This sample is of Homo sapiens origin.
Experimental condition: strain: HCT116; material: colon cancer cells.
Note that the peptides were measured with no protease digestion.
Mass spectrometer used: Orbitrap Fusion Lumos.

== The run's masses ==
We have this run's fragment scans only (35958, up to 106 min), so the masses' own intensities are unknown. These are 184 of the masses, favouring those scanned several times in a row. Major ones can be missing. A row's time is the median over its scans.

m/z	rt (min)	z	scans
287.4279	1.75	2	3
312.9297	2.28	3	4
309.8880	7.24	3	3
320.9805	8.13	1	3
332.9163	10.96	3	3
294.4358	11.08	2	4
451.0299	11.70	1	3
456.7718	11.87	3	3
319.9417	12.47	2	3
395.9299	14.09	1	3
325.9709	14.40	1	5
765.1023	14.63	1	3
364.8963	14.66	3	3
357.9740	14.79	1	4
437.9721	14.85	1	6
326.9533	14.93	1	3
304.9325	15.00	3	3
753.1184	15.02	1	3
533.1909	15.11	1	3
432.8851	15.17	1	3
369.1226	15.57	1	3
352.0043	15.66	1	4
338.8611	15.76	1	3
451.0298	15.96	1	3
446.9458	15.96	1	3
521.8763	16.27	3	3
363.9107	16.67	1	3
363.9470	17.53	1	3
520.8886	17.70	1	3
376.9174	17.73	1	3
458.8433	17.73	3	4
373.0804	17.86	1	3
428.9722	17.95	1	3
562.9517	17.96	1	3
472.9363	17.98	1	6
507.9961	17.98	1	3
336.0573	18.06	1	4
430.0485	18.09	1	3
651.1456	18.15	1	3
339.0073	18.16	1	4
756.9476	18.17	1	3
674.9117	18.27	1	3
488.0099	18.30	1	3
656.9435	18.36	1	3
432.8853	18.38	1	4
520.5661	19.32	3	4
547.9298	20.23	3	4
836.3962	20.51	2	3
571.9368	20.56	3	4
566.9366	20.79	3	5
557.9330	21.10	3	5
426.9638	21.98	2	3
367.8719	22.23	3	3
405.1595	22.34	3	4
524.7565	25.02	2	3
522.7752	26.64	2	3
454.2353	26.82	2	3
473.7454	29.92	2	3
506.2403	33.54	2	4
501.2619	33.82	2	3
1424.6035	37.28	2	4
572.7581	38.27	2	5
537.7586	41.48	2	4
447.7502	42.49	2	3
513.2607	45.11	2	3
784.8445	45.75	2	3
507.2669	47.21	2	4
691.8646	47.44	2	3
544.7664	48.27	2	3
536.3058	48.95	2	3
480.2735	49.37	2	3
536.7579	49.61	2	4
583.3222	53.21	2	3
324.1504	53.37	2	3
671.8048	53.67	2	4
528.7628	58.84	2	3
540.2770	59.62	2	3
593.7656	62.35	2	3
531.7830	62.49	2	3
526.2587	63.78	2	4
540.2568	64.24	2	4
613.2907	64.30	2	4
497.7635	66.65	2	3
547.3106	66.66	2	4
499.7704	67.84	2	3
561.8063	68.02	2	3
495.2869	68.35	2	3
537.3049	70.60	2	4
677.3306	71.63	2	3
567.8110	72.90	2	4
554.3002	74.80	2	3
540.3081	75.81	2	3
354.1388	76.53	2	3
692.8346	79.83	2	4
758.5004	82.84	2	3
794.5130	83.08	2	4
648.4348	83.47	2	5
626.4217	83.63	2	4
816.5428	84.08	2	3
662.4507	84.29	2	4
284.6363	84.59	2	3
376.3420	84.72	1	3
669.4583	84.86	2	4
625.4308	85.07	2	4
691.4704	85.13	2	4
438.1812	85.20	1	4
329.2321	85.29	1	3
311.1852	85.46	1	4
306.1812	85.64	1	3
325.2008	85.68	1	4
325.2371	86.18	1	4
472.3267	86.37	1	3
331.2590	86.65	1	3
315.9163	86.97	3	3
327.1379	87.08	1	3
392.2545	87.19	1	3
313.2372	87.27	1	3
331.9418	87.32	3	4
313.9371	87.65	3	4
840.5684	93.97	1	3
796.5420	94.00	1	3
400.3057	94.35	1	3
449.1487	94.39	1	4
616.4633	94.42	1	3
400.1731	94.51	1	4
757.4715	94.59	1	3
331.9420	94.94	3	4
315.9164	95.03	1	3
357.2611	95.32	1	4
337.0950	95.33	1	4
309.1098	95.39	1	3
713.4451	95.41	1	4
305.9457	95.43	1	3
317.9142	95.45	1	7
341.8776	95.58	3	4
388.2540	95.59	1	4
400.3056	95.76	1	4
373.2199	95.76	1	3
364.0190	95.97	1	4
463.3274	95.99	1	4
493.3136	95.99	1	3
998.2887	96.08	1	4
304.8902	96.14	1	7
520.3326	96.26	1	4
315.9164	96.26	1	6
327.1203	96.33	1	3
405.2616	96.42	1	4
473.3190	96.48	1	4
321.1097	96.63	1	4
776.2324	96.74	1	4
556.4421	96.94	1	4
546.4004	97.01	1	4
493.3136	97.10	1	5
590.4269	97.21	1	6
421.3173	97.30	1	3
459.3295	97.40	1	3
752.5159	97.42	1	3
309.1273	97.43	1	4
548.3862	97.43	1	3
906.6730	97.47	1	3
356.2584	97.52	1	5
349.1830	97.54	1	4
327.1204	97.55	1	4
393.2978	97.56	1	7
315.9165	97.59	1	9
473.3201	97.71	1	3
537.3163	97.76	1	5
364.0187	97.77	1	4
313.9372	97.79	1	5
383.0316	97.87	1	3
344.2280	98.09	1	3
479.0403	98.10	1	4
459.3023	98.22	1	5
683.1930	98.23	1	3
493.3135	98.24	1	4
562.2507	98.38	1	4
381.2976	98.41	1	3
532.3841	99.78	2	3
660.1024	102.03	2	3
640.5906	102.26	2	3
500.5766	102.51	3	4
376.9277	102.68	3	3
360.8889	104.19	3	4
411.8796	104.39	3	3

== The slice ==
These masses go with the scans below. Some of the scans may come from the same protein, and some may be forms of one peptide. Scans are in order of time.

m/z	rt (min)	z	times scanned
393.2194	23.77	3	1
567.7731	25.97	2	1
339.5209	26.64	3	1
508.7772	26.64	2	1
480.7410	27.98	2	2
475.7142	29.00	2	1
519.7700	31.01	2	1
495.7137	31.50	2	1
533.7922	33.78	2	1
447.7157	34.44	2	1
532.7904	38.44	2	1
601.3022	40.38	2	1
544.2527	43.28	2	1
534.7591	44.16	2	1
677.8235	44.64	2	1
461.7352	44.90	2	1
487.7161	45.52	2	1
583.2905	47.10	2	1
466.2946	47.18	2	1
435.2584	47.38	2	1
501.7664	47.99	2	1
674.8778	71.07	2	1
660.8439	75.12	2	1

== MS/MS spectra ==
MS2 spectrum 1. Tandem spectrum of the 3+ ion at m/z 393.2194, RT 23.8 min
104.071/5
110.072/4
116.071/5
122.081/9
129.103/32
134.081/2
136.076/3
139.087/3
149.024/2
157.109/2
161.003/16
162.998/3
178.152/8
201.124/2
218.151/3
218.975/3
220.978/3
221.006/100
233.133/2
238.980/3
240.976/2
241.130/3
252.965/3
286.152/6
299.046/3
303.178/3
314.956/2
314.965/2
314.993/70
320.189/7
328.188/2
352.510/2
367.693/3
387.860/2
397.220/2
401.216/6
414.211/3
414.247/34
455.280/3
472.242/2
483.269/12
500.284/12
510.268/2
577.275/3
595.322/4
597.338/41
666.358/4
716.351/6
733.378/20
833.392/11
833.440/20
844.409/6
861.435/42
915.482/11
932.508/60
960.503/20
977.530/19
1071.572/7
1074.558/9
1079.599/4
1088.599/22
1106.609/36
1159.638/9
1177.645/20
Annotated peaks: 218.15 y2; 286.15 b2; 414.21 b3; 577.28 b4; 733.38 b5; 861.44 b6; 960.50 b7; 1088.60 b8; 201.12 y2-17; 716.35 b5-17; 844.41 b6-17; 472.24 b7-17^2; 1071.57 b8-17; 833.44 a6; 932.51 a7; 1177.65 parent; 136.08 imm(Y)
Possible sequences:
* REQYRQVKA (99%)
Protein: C-Jun-amino-terminal kinase-interacting protein 4 (SPAG9, O60271)

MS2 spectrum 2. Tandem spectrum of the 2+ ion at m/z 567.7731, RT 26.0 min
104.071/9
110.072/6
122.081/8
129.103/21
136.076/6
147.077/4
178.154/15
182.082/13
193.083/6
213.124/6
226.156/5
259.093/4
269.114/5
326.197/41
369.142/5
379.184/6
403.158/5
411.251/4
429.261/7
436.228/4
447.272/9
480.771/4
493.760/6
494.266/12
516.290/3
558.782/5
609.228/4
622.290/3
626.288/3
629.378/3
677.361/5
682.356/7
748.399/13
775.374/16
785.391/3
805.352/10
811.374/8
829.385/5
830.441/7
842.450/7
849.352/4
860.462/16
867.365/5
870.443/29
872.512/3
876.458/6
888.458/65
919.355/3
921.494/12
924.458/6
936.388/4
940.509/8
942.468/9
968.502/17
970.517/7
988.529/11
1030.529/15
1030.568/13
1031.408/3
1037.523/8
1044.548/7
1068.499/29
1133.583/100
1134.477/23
Annotated peaks: 193.08 y2; 677.36 y6; 748.40 y7; 876.46 y8; 259.09 b2; 829.39 b7; 942.47 b8; 369.14 b3-18; 811.37 b7-18; 924.46 b8-18
Possible sequences:
* EEQASRQISS (90%)
Protein: Kinesin-like protein KIF2C (KIF2C, Q99661)

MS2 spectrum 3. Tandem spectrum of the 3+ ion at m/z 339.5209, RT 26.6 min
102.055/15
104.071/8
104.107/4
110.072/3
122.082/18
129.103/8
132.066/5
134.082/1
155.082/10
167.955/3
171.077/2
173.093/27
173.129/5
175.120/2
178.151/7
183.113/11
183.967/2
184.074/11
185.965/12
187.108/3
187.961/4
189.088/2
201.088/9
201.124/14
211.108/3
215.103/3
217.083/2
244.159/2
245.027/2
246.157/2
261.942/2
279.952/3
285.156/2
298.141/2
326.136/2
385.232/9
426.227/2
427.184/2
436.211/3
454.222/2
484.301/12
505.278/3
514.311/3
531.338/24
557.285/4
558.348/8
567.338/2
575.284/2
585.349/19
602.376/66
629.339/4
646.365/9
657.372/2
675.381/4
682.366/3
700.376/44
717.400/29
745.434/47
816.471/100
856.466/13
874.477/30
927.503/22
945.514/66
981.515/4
Annotated peaks: 246.16 y2; 602.38 y5; 717.40 y6; 816.47 y7; 945.51 y8; 201.09 b2; 927.50 b8; 385.23 y3-17; 484.30 y4-17; 585.35 y5-17; 700.38 y6-17; 173.09 a2; 173.13 int TV-28; 183.11 int TV-18; 187.11 int VD-28; 189.09 int DT-28; 201.12 int TV; 215.10 int VD; 217.08 int DT; 102.06 imm(E)
Possible sequences:
* AEVDTVRRA (99%)
Protein: Plectin (PLEC, Q15149)

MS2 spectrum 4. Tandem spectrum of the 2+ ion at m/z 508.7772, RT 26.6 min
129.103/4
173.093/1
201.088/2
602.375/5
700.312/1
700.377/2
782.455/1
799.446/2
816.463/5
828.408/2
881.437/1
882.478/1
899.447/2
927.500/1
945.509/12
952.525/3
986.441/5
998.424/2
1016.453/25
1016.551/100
Same neutral mass as scan 3, at another charge and at about the same time. Shared peaks include that scan's b2, b8, y5, y7 and y8.
Annotated peaks: 602.38 y5; 816.46 y7; 945.51 y8; 201.09 b2; 927.50 b8; 700.38 y6-17; 799.45 y7-17; 173.09 a2; 1016.55 parent
Possible sequences:
* AEVDTVRRA (99%)
Protein: Plectin (PLEC, Q15149)

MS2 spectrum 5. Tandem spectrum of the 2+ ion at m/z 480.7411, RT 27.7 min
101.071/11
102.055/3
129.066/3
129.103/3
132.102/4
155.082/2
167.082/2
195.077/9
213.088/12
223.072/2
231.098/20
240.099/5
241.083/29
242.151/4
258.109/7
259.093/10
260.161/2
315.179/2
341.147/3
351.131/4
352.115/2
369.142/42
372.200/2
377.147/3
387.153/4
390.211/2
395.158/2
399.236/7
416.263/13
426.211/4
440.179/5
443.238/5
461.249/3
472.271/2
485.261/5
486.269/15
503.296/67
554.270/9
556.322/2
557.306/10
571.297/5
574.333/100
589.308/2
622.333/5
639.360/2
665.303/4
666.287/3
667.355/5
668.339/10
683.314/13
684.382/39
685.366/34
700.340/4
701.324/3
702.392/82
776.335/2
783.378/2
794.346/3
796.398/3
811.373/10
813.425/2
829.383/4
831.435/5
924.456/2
Relative to scan 2, the neutral mass is about 174.06 Da lighter. Shared peaks include scan 2's b2 and b7. Shifted by that mass: scan 2's y6 to 503.30 (y4 here), y7 to 574.33 (y5 here), y8 to 702.39 (y6 here).
Annotated peaks: 132.10 y1; 260.16 y2; 416.26 y3; 503.30 y4; 574.33 y5; 702.39 y6; 831.44 y7; 259.09 b2; 387.15 b3; 701.32 b6; 829.38 b7; 242.15 y2-18; 399.24 y3-17; 486.27 y4-17; 556.32 y5-18; 557.31 y5-17; 684.38 y6-18; 685.37 y6-17; 813.43 y7-18; 241.08 b2-18; 369.14 b3-18; 440.18 b4-18; 683.31 b6-18; 811.37 b7-18; 102.06 a1; 231.10 a2; 240.10 int EQ-18; 258.11 int EQ; 315.18 int ASR; 372.20 int SRQ; 443.24 int QASR; 101.07 imm(Q)
Possible sequences:
* EEQASRQI (99%)
Protein: Kinesin-like protein KIF2C (KIF2C, Q99661)

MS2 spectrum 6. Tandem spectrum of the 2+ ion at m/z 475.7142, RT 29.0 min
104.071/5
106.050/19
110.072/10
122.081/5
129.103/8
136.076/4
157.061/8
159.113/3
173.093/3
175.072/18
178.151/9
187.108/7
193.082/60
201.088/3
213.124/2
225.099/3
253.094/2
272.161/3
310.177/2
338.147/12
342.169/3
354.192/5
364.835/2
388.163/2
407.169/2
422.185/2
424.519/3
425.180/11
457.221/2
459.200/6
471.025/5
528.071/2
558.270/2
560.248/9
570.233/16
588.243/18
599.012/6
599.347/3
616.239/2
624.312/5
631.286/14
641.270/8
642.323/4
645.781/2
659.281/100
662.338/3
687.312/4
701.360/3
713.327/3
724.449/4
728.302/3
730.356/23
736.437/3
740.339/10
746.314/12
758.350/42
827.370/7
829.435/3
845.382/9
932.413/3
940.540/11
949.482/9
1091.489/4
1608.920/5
Annotated peaks: 106.05 y1; 193.08 y2; 201.09 b2; 338.15 b3; 425.18 b4; 588.24 b5; 659.28 b6; 758.35 b7; 845.38 b8; 175.07 y2-18; 407.17 b4-18; 570.23 b5-18; 641.27 b6-18; 740.34 b7-18; 827.37 b8-18; 173.09 a2; 560.25 a5; 631.29 a6; 730.36 a7; 159.11 int VS-28; 187.11 int VS; 225.10 int HS; 388.16 int HSY; 459.20 int HSYA; 110.07 imm(H); 136.08 imm(Y)
Possible sequences:
* AEHSYAVSS (99%)
Protein: Zinc finger and BTB domain-containing protein 38 (ZBTB38, Q8NAP3)

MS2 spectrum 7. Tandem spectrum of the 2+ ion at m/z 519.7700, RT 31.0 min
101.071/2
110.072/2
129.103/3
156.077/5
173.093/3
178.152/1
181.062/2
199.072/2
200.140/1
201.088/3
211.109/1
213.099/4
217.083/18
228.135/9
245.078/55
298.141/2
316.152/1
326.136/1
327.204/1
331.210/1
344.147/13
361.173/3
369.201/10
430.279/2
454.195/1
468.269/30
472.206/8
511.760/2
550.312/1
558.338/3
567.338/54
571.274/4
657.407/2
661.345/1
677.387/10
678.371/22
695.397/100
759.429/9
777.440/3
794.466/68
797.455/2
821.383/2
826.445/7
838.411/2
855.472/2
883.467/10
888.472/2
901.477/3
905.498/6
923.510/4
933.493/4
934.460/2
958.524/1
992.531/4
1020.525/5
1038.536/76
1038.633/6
Annotated peaks: 156.08 y1; 213.10 y2; 369.20 y3; 468.27 y4; 567.34 y5; 695.40 y6; 794.47 y7; 923.51 y8; 245.08 b2; 344.15 b3; 472.21 b4; 571.27 b5; 826.45 b7; 883.47 b8; 550.31 y5-17; 678.37 y6-17; 777.44 y7-17; 905.50 y8-18; 326.14 b3-18; 454.20 b4-18; 217.08 a2; 316.15 a3; 855.47 a8; 1038.54 parent; 200.14 int VQ-28; 228.14 int VQ; 327.20 int VQV; 101.07 imm(Q); 110.07 imm(H)
Possible sequences:
* DEVQVVRGH (99%)
Protein: Large ribosomal subunit protein uL24 (RPL26, P61254) (or a close relative)

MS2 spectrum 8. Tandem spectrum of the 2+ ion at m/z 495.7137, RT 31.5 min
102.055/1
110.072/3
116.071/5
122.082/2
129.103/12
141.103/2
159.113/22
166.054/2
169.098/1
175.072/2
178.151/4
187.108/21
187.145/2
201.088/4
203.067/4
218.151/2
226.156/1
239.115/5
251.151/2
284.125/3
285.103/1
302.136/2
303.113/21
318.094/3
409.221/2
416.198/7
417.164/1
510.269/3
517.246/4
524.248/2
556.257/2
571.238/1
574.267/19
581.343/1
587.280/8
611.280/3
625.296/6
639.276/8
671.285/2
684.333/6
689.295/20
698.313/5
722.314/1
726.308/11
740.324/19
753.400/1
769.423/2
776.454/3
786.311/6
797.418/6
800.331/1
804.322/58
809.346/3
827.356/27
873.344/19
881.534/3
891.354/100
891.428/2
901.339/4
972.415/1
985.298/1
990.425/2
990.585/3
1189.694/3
Annotated peaks: 166.05 y1; 303.11 y2; 416.20 y3; 517.25 y4; 574.27 y5; 689.30 y6; 804.32 y7; 891.35 y8; 187.11 b2; 302.14 b3; 417.16 b4; 102.06 y1-64; 239.12 y2-64; 285.10 y2-18; 510.27 y5-64; 556.26 y5-18; 625.30 y6-64; 671.29 y6-18; 740.32 y7-64; 786.31 y7-18; 827.36 y8-64; 873.34 y8-18; 169.10 b2-18; 284.13 b3-18; 159.11 a2; 990.43 parent; 175.07 int SD-28; 203.07 int SD; 251.15 int LH; 318.09 int SDD; 409.22 int GTLH; 110.07 imm(H)
Possible sequences:
* VSDDGTLHM[+15.9949] (99%)
Protein: RNA-binding protein NOB1 (NOB1, Q9ULX3)

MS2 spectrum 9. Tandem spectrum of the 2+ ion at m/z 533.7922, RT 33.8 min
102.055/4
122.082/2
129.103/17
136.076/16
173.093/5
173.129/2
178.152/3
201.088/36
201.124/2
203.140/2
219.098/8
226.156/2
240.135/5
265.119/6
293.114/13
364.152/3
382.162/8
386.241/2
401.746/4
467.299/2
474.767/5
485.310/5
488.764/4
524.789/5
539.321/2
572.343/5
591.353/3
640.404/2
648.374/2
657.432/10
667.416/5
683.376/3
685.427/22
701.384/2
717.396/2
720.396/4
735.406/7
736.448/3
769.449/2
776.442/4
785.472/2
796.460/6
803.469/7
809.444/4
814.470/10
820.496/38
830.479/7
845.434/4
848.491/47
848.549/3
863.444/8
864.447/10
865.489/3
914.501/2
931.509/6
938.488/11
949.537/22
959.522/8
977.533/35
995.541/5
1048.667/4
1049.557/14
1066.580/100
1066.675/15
Annotated peaks: 219.10 y2; 382.16 y3; 809.44 y7; 938.49 y8; 386.24 b3; 485.31 b4; 572.34 b5; 685.43 b6; 848.49 b7; 977.53 b8; 201.09 y2-18; 364.15 y3-18; 240.14 b2-18; 467.30 b4-18; 667.42 b6-18; 830.48 b7-18; 959.52 b8-18; 657.43 a6; 820.50 a7; 949.54 a8; 524.79 parent-18^2; 1066.58 parent; 102.06 imm(E); 136.08 imm(Y)
Possible sequences:
* KEKVSIYEA (99%)
Protein: Plectin (PLEC, Q15149)

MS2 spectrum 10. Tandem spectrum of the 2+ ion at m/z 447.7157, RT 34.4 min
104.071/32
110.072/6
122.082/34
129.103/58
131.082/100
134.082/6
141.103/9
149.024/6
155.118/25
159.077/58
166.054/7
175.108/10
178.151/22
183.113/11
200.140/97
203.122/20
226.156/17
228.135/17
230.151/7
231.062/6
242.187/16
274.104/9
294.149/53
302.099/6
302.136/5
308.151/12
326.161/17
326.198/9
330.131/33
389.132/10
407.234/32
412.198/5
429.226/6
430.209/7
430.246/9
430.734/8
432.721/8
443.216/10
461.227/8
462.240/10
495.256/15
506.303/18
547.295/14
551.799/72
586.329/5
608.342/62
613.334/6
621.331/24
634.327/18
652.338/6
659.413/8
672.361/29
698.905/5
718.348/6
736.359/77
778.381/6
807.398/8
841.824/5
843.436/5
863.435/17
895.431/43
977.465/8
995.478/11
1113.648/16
Annotated peaks: 166.05 y1; 294.15 y2; 407.23 y3; 506.30 y4; 621.33 y5; 736.36 y6; 807.40 y7; 159.08 b2; 274.10 b3; 389.13 b4; 230.15 y2-64; 672.36 y6-64; 718.35 y6-18; 131.08 a2; 302.10 int ADD; 330.13 int DDV; 443.22 int DDVI
Possible sequences:
* SADDVIKM[+15.9949] (99%)
Protein: Kinesin-like protein KIF2C (KIF2C, Q99661)

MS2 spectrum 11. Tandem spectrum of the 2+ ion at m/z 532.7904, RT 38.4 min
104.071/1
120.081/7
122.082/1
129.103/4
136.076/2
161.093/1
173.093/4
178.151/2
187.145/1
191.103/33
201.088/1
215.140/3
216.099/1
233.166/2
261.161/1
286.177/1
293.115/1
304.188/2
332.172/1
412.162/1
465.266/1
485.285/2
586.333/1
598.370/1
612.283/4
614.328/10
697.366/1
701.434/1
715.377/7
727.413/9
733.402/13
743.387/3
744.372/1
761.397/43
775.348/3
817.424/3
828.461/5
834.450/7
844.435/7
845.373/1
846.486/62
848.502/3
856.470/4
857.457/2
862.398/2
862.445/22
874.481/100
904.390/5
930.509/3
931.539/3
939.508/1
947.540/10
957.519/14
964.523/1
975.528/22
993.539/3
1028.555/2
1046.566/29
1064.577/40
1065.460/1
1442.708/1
Annotated peaks: 191.10 y2; 304.19 y3; 485.29 b4; 614.33 b5; 761.40 b6; 874.48 b7; 975.53 b8; 173.09 y2-18; 286.18 y3-18; 743.39 b6-18; 744.37 b6-17; 856.47 b7-18; 857.46 b7-17; 957.52 b8-18; 586.33 a5; 733.40 a6; 846.49 a7; 947.54 a8; 1064.58 parent; 187.15 int LT-28; 201.09 int AE; 215.14 int LT; 233.17 int FL-28; 261.16 int FL; 120.08 imm(F)
Possible sequences:
* KRAEEFLTA (99%)
Protein: Serine/threonine-protein phosphatase 2A 56 kDa regulatory subunit delta isoform (PPP2R5D, Q14738)

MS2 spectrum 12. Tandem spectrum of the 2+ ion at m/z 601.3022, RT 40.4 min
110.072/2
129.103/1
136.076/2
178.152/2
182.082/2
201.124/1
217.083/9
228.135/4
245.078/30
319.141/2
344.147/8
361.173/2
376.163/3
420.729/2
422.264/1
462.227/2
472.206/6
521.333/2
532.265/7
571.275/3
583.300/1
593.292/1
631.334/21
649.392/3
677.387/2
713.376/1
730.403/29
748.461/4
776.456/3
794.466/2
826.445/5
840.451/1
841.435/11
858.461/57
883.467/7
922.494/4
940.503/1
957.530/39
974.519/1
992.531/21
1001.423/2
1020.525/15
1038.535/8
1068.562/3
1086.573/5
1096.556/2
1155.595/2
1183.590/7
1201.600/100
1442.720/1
Against scan 7, the neutral mass is about 163.06 Da heavier. Shared peaks include scan 7's b2, b3, b4, b5, b7 and b8. Shifted by that mass: scan 7's y1 to 319.14 (y2 here), y2 to 376.16 (y3 here), y3 to 532.27 (y4 here), y4 to 631.33 (y5 here), y5 to 730.40 (y6 here).
Annotated peaks: 182.08 y1; 319.14 y2; 376.16 y3; 532.27 y4; 631.33 y5; 730.40 y6; 858.46 y7; 957.53 y8; 1086.57 y9; 245.08 b2; 344.15 b3; 472.21 b4; 571.28 b5; 826.45 b7; 883.47 b8; 1020.53 b9; 713.38 y6-17; 841.44 y7-17; 940.50 y8-17; 1068.56 y9-18; 217.08 a2; 992.53 a9; 1201.60 parent; 228.14 int VQ; 110.07 imm(H); 136.08 imm(Y)
Possible sequences:
* DEVQVVRGHY (99%)
Protein: Large ribosomal subunit protein uL24 (RPL26, P61254) (or a close relative)

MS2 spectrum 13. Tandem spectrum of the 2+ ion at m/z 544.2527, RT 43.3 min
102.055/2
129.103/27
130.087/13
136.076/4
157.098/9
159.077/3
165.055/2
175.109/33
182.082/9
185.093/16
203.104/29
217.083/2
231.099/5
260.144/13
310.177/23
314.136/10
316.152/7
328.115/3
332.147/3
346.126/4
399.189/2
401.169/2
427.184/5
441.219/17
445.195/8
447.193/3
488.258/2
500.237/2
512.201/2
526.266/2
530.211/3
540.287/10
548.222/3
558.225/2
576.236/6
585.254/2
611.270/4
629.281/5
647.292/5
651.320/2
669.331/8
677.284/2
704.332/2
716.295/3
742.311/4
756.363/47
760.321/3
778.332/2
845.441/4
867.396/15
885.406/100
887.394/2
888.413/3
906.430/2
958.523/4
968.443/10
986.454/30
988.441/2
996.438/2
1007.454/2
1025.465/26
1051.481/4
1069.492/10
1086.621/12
Annotated peaks: 182.08 y1; 310.18 y2; 441.22 y3; 540.29 y4; 669.33 y5; 756.36 y6; 885.41 y7; 986.45 y8; 203.10 b2; 332.15 b3; 548.22 b5; 647.29 b6; 778.33 b7; 906.43 b8; 651.32 y5-18; 867.40 y7-18; 968.44 y8-18; 185.09 b2-18; 314.14 b3-18; 401.17 b4-18; 530.21 b5-18; 629.28 b6-18; 760.32 b7-18; 888.41 b8-18; 175.11 a2; 217.08 int ES; 231.10 int TE; 260.14 int MK; 316.15 int SEV; 328.12 int ESE-18; 346.13 int ESE; 445.20 int ESEV; 447.19 int SEVM; 488.26 int EVMK; 102.06 imm(E); 136.08 imm(Y)
Possible sequences:
* TTESEVMKY (99%)
Protein: C-1-tetrahydrofolate synthase, cytoplasmic (MTHFD1, P11586)

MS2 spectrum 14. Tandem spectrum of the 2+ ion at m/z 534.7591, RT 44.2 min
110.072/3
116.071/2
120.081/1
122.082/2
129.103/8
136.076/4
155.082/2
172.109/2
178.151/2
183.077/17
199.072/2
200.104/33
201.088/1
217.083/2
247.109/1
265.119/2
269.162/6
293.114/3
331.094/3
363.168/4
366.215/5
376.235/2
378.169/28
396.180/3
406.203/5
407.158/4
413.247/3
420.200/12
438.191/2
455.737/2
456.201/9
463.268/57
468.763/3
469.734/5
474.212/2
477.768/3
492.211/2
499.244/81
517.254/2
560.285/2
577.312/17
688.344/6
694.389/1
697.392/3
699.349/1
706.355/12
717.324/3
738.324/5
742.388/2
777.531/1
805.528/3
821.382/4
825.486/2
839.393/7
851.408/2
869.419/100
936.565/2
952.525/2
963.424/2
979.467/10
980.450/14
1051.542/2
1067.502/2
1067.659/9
Annotated peaks: 269.16 y2; 366.22 y3; 463.27 y4; 577.31 y5; 706.36 y6; 869.42 y7; 499.24 y8^2; 200.10 b2; 363.17 b3; 492.21 b4; 560.29 y5-17; 688.34 y6-18; 851.41 y7-18; 979.47 y8-18; 980.45 y8-17; 183.08 b2-17; 172.11 a2; 265.12 int YE-28; 293.11 int YE; 407.16 int YEN; 110.07 imm(H); 136.08 imm(Y)
Possible sequences:
* AQYENPPHI (99%)
Protein: Unconventional myosin-Ie (MYO1E, Q12965) (or a close relative)

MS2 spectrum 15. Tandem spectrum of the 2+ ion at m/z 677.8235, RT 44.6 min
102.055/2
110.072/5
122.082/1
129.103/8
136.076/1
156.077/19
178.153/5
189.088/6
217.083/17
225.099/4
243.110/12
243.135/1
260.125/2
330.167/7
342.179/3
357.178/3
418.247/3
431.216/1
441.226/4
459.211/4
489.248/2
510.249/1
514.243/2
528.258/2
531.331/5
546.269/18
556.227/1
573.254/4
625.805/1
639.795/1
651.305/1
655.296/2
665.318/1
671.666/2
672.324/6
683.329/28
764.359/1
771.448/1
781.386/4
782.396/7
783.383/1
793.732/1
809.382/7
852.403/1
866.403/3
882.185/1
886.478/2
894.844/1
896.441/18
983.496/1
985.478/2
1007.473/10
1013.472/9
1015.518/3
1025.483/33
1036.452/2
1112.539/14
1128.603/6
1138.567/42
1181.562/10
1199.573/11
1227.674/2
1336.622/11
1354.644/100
Annotated peaks: 156.08 y1; 243.11 y2; 342.18 y3; 489.25 y4; 546.27 y5; 683.33 y6; 782.40 y7; 896.44 y8; 1025.48 y9; 1138.57 y10; 217.08 b2; 330.17 b3; 459.21 b4; 573.25 b5; 672.32 b6; 809.38 b7; 866.40 b8; 1013.47 b9; 1112.54 b10; 1199.57 b11; 225.10 y2-18; 528.26 y5-18; 665.32 y6-18; 1007.47 y9-18; 556.23 b5-17; 655.30 b6-17; 1181.56 b11-18; 189.09 a2; 431.22 a4; 781.39 a7; 985.48 a9; 1354.64 parent; 243.14 int EI; 357.18 int IEN; 441.23 int VHGF; 102.06 imm(E); 110.07 imm(H)
Possible sequences:
* SEIENVHGFVSH (99%)
Protein: Disks large homolog 1 (DLG1, Q12959)

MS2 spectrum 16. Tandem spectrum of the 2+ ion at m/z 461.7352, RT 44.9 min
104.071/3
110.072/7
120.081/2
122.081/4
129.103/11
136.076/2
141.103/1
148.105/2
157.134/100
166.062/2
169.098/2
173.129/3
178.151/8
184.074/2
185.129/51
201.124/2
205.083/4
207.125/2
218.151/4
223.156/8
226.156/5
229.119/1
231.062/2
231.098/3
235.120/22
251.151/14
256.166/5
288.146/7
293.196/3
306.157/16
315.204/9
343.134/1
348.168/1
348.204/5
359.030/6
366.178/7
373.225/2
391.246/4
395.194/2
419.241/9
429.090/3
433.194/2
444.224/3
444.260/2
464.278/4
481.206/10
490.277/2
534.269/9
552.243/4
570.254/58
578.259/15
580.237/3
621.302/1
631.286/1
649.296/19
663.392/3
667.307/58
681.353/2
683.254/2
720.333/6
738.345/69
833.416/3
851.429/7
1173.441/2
Annotated peaks: 205.08 y2; 433.19 y4; 570.25 y5; 667.31 y6; 738.35 y7; 851.43 y8; 185.13 b2; 256.17 b3; 490.28 b5; 833.42 b8; 552.24 y5-18; 649.30 y6-18; 720.33 y7-18; 157.13 a2; 141.10 int AP-28; 169.10 int AP; 201.12 int LD-28; 207.13 int PH-28; 223.16 int HL-28; 229.12 int LD; 231.06 int DD; 235.12 int PH; 251.15 int HL; 306.16 int APH; 348.20 int PHL; 366.18 int HLD; 419.24 int LAPH; 481.21 int HLDD; 578.26 int PHLDD; 110.07 imm(H)
Possible sequences:
* ALAPHLDDA (99%)
Protein: Dynein axonemal assembly factor 5 (DNAAF5, Q86Y56)

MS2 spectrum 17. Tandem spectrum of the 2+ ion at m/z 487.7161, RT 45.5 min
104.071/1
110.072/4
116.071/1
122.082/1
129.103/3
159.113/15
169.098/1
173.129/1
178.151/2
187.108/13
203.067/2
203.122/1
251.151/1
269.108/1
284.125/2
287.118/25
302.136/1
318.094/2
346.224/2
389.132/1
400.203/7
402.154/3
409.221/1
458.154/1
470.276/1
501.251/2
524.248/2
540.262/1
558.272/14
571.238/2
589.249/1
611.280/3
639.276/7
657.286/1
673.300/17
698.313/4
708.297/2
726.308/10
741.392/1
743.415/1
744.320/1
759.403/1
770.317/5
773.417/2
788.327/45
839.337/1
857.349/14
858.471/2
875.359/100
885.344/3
Relative to scan 8, the neutral mass is about 16.00 Da lighter. Shared peaks include that scan's b2 and b3. Moved by the same mass: scan 8's y2 to 287.12, y3 to 400.20, y4 to 501.25, y5 to 558.27, y6 to 673.30.
Annotated peaks: 287.12 y2; 400.20 y3; 501.25 y4; 558.27 y5; 673.30 y6; 788.33 y7; 875.36 y8; 187.11 b2; 302.14 b3; 269.11 y2-18; 540.26 y5-18; 770.32 y7-18; 857.35 y8-18; 169.10 b2-18; 284.13 b3-18; 159.11 a2; 203.07 int SD; 251.15 int LH; 318.09 int SDD; 389.13 int DDGT; 409.22 int GTLH; 110.07 imm(H)
Possible sequences:
* VSDDGTLHM (99%)
Protein: RNA-binding protein NOB1 (NOB1, Q9ULX3)

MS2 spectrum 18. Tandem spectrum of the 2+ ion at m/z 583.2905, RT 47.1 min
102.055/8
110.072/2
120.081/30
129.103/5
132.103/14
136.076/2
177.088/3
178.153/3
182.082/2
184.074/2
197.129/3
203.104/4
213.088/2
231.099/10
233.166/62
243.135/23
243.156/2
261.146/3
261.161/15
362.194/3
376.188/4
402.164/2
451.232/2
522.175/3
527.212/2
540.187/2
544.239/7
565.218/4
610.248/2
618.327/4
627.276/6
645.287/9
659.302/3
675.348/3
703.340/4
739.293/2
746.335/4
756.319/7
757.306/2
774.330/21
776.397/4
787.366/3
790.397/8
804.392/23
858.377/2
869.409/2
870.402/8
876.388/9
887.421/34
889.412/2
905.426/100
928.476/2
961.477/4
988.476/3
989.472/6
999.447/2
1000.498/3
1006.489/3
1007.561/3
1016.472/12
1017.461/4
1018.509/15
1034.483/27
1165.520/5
Annotated peaks: 132.10 y1; 261.15 y2; 362.19 y3; 790.40 y7; 1018.51 y9; 261.16 b2; 376.19 b3; 618.33 b5; 675.35 b6; 804.39 b7; 1034.48 b9; 243.14 y2-18; 1000.50 y9-18; 787.37 b7-17; 1016.47 b9-18; 1017.46 b9-17; 233.17 a2; 776.40 a7; 1006.49 a9; 203.10 int ET-28; 213.09 int ET-18; 231.10 int ET; 402.16 int NGET; 102.06 imm(E); 120.08 imm(F)
Possible sequences:
* FIDKNGETEL (99%)
Protein: Activator of 90 kDa heat shock protein ATPase homolog 1 (AHSA1, O95433)

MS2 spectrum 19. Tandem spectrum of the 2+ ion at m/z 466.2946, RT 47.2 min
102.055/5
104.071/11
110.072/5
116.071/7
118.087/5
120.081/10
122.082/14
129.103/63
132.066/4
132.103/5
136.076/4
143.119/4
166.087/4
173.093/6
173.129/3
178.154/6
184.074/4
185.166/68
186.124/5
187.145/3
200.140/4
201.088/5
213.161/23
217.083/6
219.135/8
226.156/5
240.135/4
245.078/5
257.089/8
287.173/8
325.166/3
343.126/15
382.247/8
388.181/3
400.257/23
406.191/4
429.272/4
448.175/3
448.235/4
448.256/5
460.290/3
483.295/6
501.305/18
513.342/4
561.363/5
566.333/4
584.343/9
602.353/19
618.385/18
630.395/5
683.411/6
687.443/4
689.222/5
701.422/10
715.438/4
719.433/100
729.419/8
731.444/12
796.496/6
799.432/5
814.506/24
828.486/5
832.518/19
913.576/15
Annotated peaks: 118.09 y1; 219.14 y2; 561.36 y5; 618.39 y6; 719.43 y7; 832.52 y8; 213.16 b2; 814.51 b8; 701.42 y7-18; 796.50 b8-18; 185.17 a2; 186.12 int GK; 287.17 int TGK; 400.26 int LTGK
Possible sequences:
* VLTGKLTTV (99%)
Protein: Proteinase-activated receptor 2 (F2RL1, P55085)

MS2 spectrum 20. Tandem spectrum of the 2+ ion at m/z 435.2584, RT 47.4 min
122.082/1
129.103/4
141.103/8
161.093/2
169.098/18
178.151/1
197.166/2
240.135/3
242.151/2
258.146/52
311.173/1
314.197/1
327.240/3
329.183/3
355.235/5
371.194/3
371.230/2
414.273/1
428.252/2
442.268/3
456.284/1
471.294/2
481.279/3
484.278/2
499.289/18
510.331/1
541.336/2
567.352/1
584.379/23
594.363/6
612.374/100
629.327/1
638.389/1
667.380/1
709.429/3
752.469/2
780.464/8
Annotated peaks: 161.09 y2; 371.23 y4; 428.25 y5; 541.34 y6; 258.15 b2; 329.18 b3; 442.27 b4; 499.29 b5; 612.37 b6; 709.43 b7; 780.46 b8; 240.14 b2-18; 311.17 b3-18; 481.28 b5-18; 594.36 b6-18; 414.27 a4; 471.29 a5; 584.38 a6; 752.47 a8; 141.10 int PA-28; 169.10 int PA; 242.15 int ALG; 355.24 int ALGI; 371.19 int EALG
Possible sequences:
* KEALGIPAA (99%)
Protein: Bifunctional purine biosynthesis protein ATIC (ATIC, P31939)

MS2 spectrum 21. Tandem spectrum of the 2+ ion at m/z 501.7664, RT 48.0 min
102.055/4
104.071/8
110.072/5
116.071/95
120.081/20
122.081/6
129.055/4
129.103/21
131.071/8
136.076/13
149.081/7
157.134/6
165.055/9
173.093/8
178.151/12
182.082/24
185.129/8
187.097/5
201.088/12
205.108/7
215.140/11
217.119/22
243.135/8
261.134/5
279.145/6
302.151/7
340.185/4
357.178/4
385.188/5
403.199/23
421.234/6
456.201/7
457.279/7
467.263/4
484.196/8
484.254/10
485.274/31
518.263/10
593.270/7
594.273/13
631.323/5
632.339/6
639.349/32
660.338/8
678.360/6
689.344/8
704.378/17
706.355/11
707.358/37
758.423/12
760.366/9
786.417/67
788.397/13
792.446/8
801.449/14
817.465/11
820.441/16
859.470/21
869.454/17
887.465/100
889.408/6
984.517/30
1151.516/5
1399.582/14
Annotated peaks: 116.07 y1; 217.12 y2; 518.26 y5; 485.27 b4; 639.35 b6; 786.42 b7; 887.47 b8; 403.20 y4-18; 467.26 b4-18; 869.45 b8-18; 457.28 a4; 758.42 a7; 859.47 a8; 302.15 int PGF; 357.18 int EQV; 102.06 imm(E); 120.08 imm(F)
Possible sequences:
* KEQVPGFTP (99%)
Protein: C-1-tetrahydrofolate synthase, cytoplasmic (MTHFD1, P11586)

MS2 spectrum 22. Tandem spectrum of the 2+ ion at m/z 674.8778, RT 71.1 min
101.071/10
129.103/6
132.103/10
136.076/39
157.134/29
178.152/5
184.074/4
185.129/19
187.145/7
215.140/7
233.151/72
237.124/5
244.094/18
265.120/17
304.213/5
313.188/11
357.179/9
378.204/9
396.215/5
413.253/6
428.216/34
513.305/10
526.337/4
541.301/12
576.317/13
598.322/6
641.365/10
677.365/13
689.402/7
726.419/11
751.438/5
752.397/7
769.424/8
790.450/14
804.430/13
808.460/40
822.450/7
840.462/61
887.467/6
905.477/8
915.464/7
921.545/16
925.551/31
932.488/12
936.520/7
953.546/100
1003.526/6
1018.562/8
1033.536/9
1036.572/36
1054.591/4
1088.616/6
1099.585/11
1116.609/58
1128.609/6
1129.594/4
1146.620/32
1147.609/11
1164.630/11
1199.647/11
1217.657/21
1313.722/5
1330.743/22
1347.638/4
Annotated peaks: 132.10 y1; 233.15 y2; 396.22 y3; 751.44 y6; 808.46 y7; 921.55 y8; 1036.57 y9; 1164.63 y10; 185.13 b2; 313.19 b3; 428.22 b4; 541.30 b5; 598.32 b6; 726.42 b7; 840.46 b8; 953.55 b9; 1116.61 b10; 1217.66 b11; 215.14 y2-18; 378.20 y3-18; 790.45 y7-18; 1018.56 y9-18; 1146.62 y10-18; 1147.61 y10-17; 822.45 b8-18; 936.52 b9-17; 1099.59 b10-17; 1199.65 b11-18; 157.13 a2; 513.31 a5; 925.55 a9; 1088.62 a10; 237.12 int YT-28; 244.09 int QD; 265.12 int YT; 357.18 int LQD; 413.25 int IGKN; 101.07 imm(Q); 136.08 imm(Y)
Possible sequences:
* ALQDIGKNIYTI (99%)
Protein: RNA-binding protein NOB1 (NOB1, Q9ULX3)

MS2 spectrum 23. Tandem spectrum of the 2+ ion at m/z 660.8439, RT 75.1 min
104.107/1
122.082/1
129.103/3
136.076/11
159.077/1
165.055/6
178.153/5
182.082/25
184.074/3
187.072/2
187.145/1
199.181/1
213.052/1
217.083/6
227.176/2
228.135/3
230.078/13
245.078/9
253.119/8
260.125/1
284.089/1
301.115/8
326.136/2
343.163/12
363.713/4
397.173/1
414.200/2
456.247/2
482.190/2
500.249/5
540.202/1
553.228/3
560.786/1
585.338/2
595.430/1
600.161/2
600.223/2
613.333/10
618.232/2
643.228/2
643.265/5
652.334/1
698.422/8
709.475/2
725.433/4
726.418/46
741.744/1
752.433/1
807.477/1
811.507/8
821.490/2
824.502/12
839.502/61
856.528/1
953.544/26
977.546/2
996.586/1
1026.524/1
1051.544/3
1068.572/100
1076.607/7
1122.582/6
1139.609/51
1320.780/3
Annotated peaks: 182.08 y1; 253.12 y2; 482.19 y4; 977.55 y8; 1076.61 y9; 245.08 b2; 500.25 b4; 613.33 b5; 726.42 b6; 363.71 b6^2; 839.50 b7; 953.54 b8; 1068.57 b9; 1139.61 b10; 326.14 b3-18; 821.49 b7-18; 1051.54 b9-17; 1122.58 b10-17; 217.08 a2; 585.34 a5; 698.42 a6; 811.51 a7; 652.33 parent-17^2; 159.08 int DA-28; 187.07 int DA; 199.18 int IL-28; 227.18 int IL; 228.14 int IN; 230.08 int ND; 301.12 int NDA; 343.16 int IND; 414.20 int INDA; 456.25 int LIND; 136.08 imm(Y)
Possible sequences:
* DEVRILINDAY (99%)
Protein: Mitochondrial inner membrane m-AAA protease component AFG3L2 (AFG3L2, Q9Y4W6)

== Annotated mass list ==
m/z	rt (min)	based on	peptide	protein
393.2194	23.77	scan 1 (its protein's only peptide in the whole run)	REQYRQVKA	SPAG9 (rests on one peptide)
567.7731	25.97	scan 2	EEQASRQISS	KIF2C
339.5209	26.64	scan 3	AEVDTVRRA	PLEC
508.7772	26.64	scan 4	AEVDTVRRA	PLEC
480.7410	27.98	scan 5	EEQASRQI	KIF2C
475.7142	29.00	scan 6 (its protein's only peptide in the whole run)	AEHSYAVSS	ZBTB38 (rests on one peptide)
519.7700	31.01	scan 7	DEVQVVRGH	RPL26 (or a close relative)
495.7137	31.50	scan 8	VSDDGTLHM[+15.9949]	NOB1
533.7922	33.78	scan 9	KEKVSIYEA	PLEC
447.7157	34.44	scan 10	SADDVIKM[+15.9949]	KIF2C
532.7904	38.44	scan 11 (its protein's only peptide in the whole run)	KRAEEFLTA	PPP2R5D (rests on one peptide)
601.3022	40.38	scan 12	DEVQVVRGHY	RPL26 (or a close relative)
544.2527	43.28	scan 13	TTESEVMKY	MTHFD1
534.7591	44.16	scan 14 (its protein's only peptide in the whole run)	AQYENPPHI	MYO1E (or a close relative) (rests on one peptide)
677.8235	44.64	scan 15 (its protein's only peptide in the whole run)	SEIENVHGFVSH	DLG1 (rests on one peptide)
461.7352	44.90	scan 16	ALAPHLDDA	DNAAF5
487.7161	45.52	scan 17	VSDDGTLHM	NOB1
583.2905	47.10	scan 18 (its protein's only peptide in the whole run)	FIDKNGETEL	AHSA1 (rests on one peptide)
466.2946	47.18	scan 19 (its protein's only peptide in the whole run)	VLTGKLTTV	F2RL1 (rests on one peptide)
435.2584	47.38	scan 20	KEALGIPAA	ATIC
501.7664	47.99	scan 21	KEQVPGFTP	MTHFD1
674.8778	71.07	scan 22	ALQDIGKNIYTI	NOB1
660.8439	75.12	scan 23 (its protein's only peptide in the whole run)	DEVRILINDAY	AFG3L2 (rests on one peptide)

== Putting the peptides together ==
- Scans 2, 5 and 10: 3 peptides of Kinesin-like protein KIF2C (KIF2C, Q99661). These scans cover residues 441-448 and 711-720 of its 725 residues.
- Scans 3, 4 and 9: 2 peptides of Plectin (PLEC, Q15149). These scans cover residues 3148-3156 and 3503-3511 of its 4684 residues.
- Scans 7 and 12: 2 peptides of Large ribosomal subunit protein uL24 (RPL26, P61254). These scans cover residues 53-62 of its 145 residues. Each could also come from a close relative.
- Scans 8, 17 and 22: 2 peptides of RNA-binding protein NOB1 (NOB1, Q9ULX3). These scans cover residues 19-30 and 300-308 of its 412 residues.
- Scans 13 and 21: 2 peptides of C-1-tetrahydrofolate synthase, cytoplasmic (MTHFD1, P11586). These scans cover residues 28-36 and 76-84 of its 935 residues.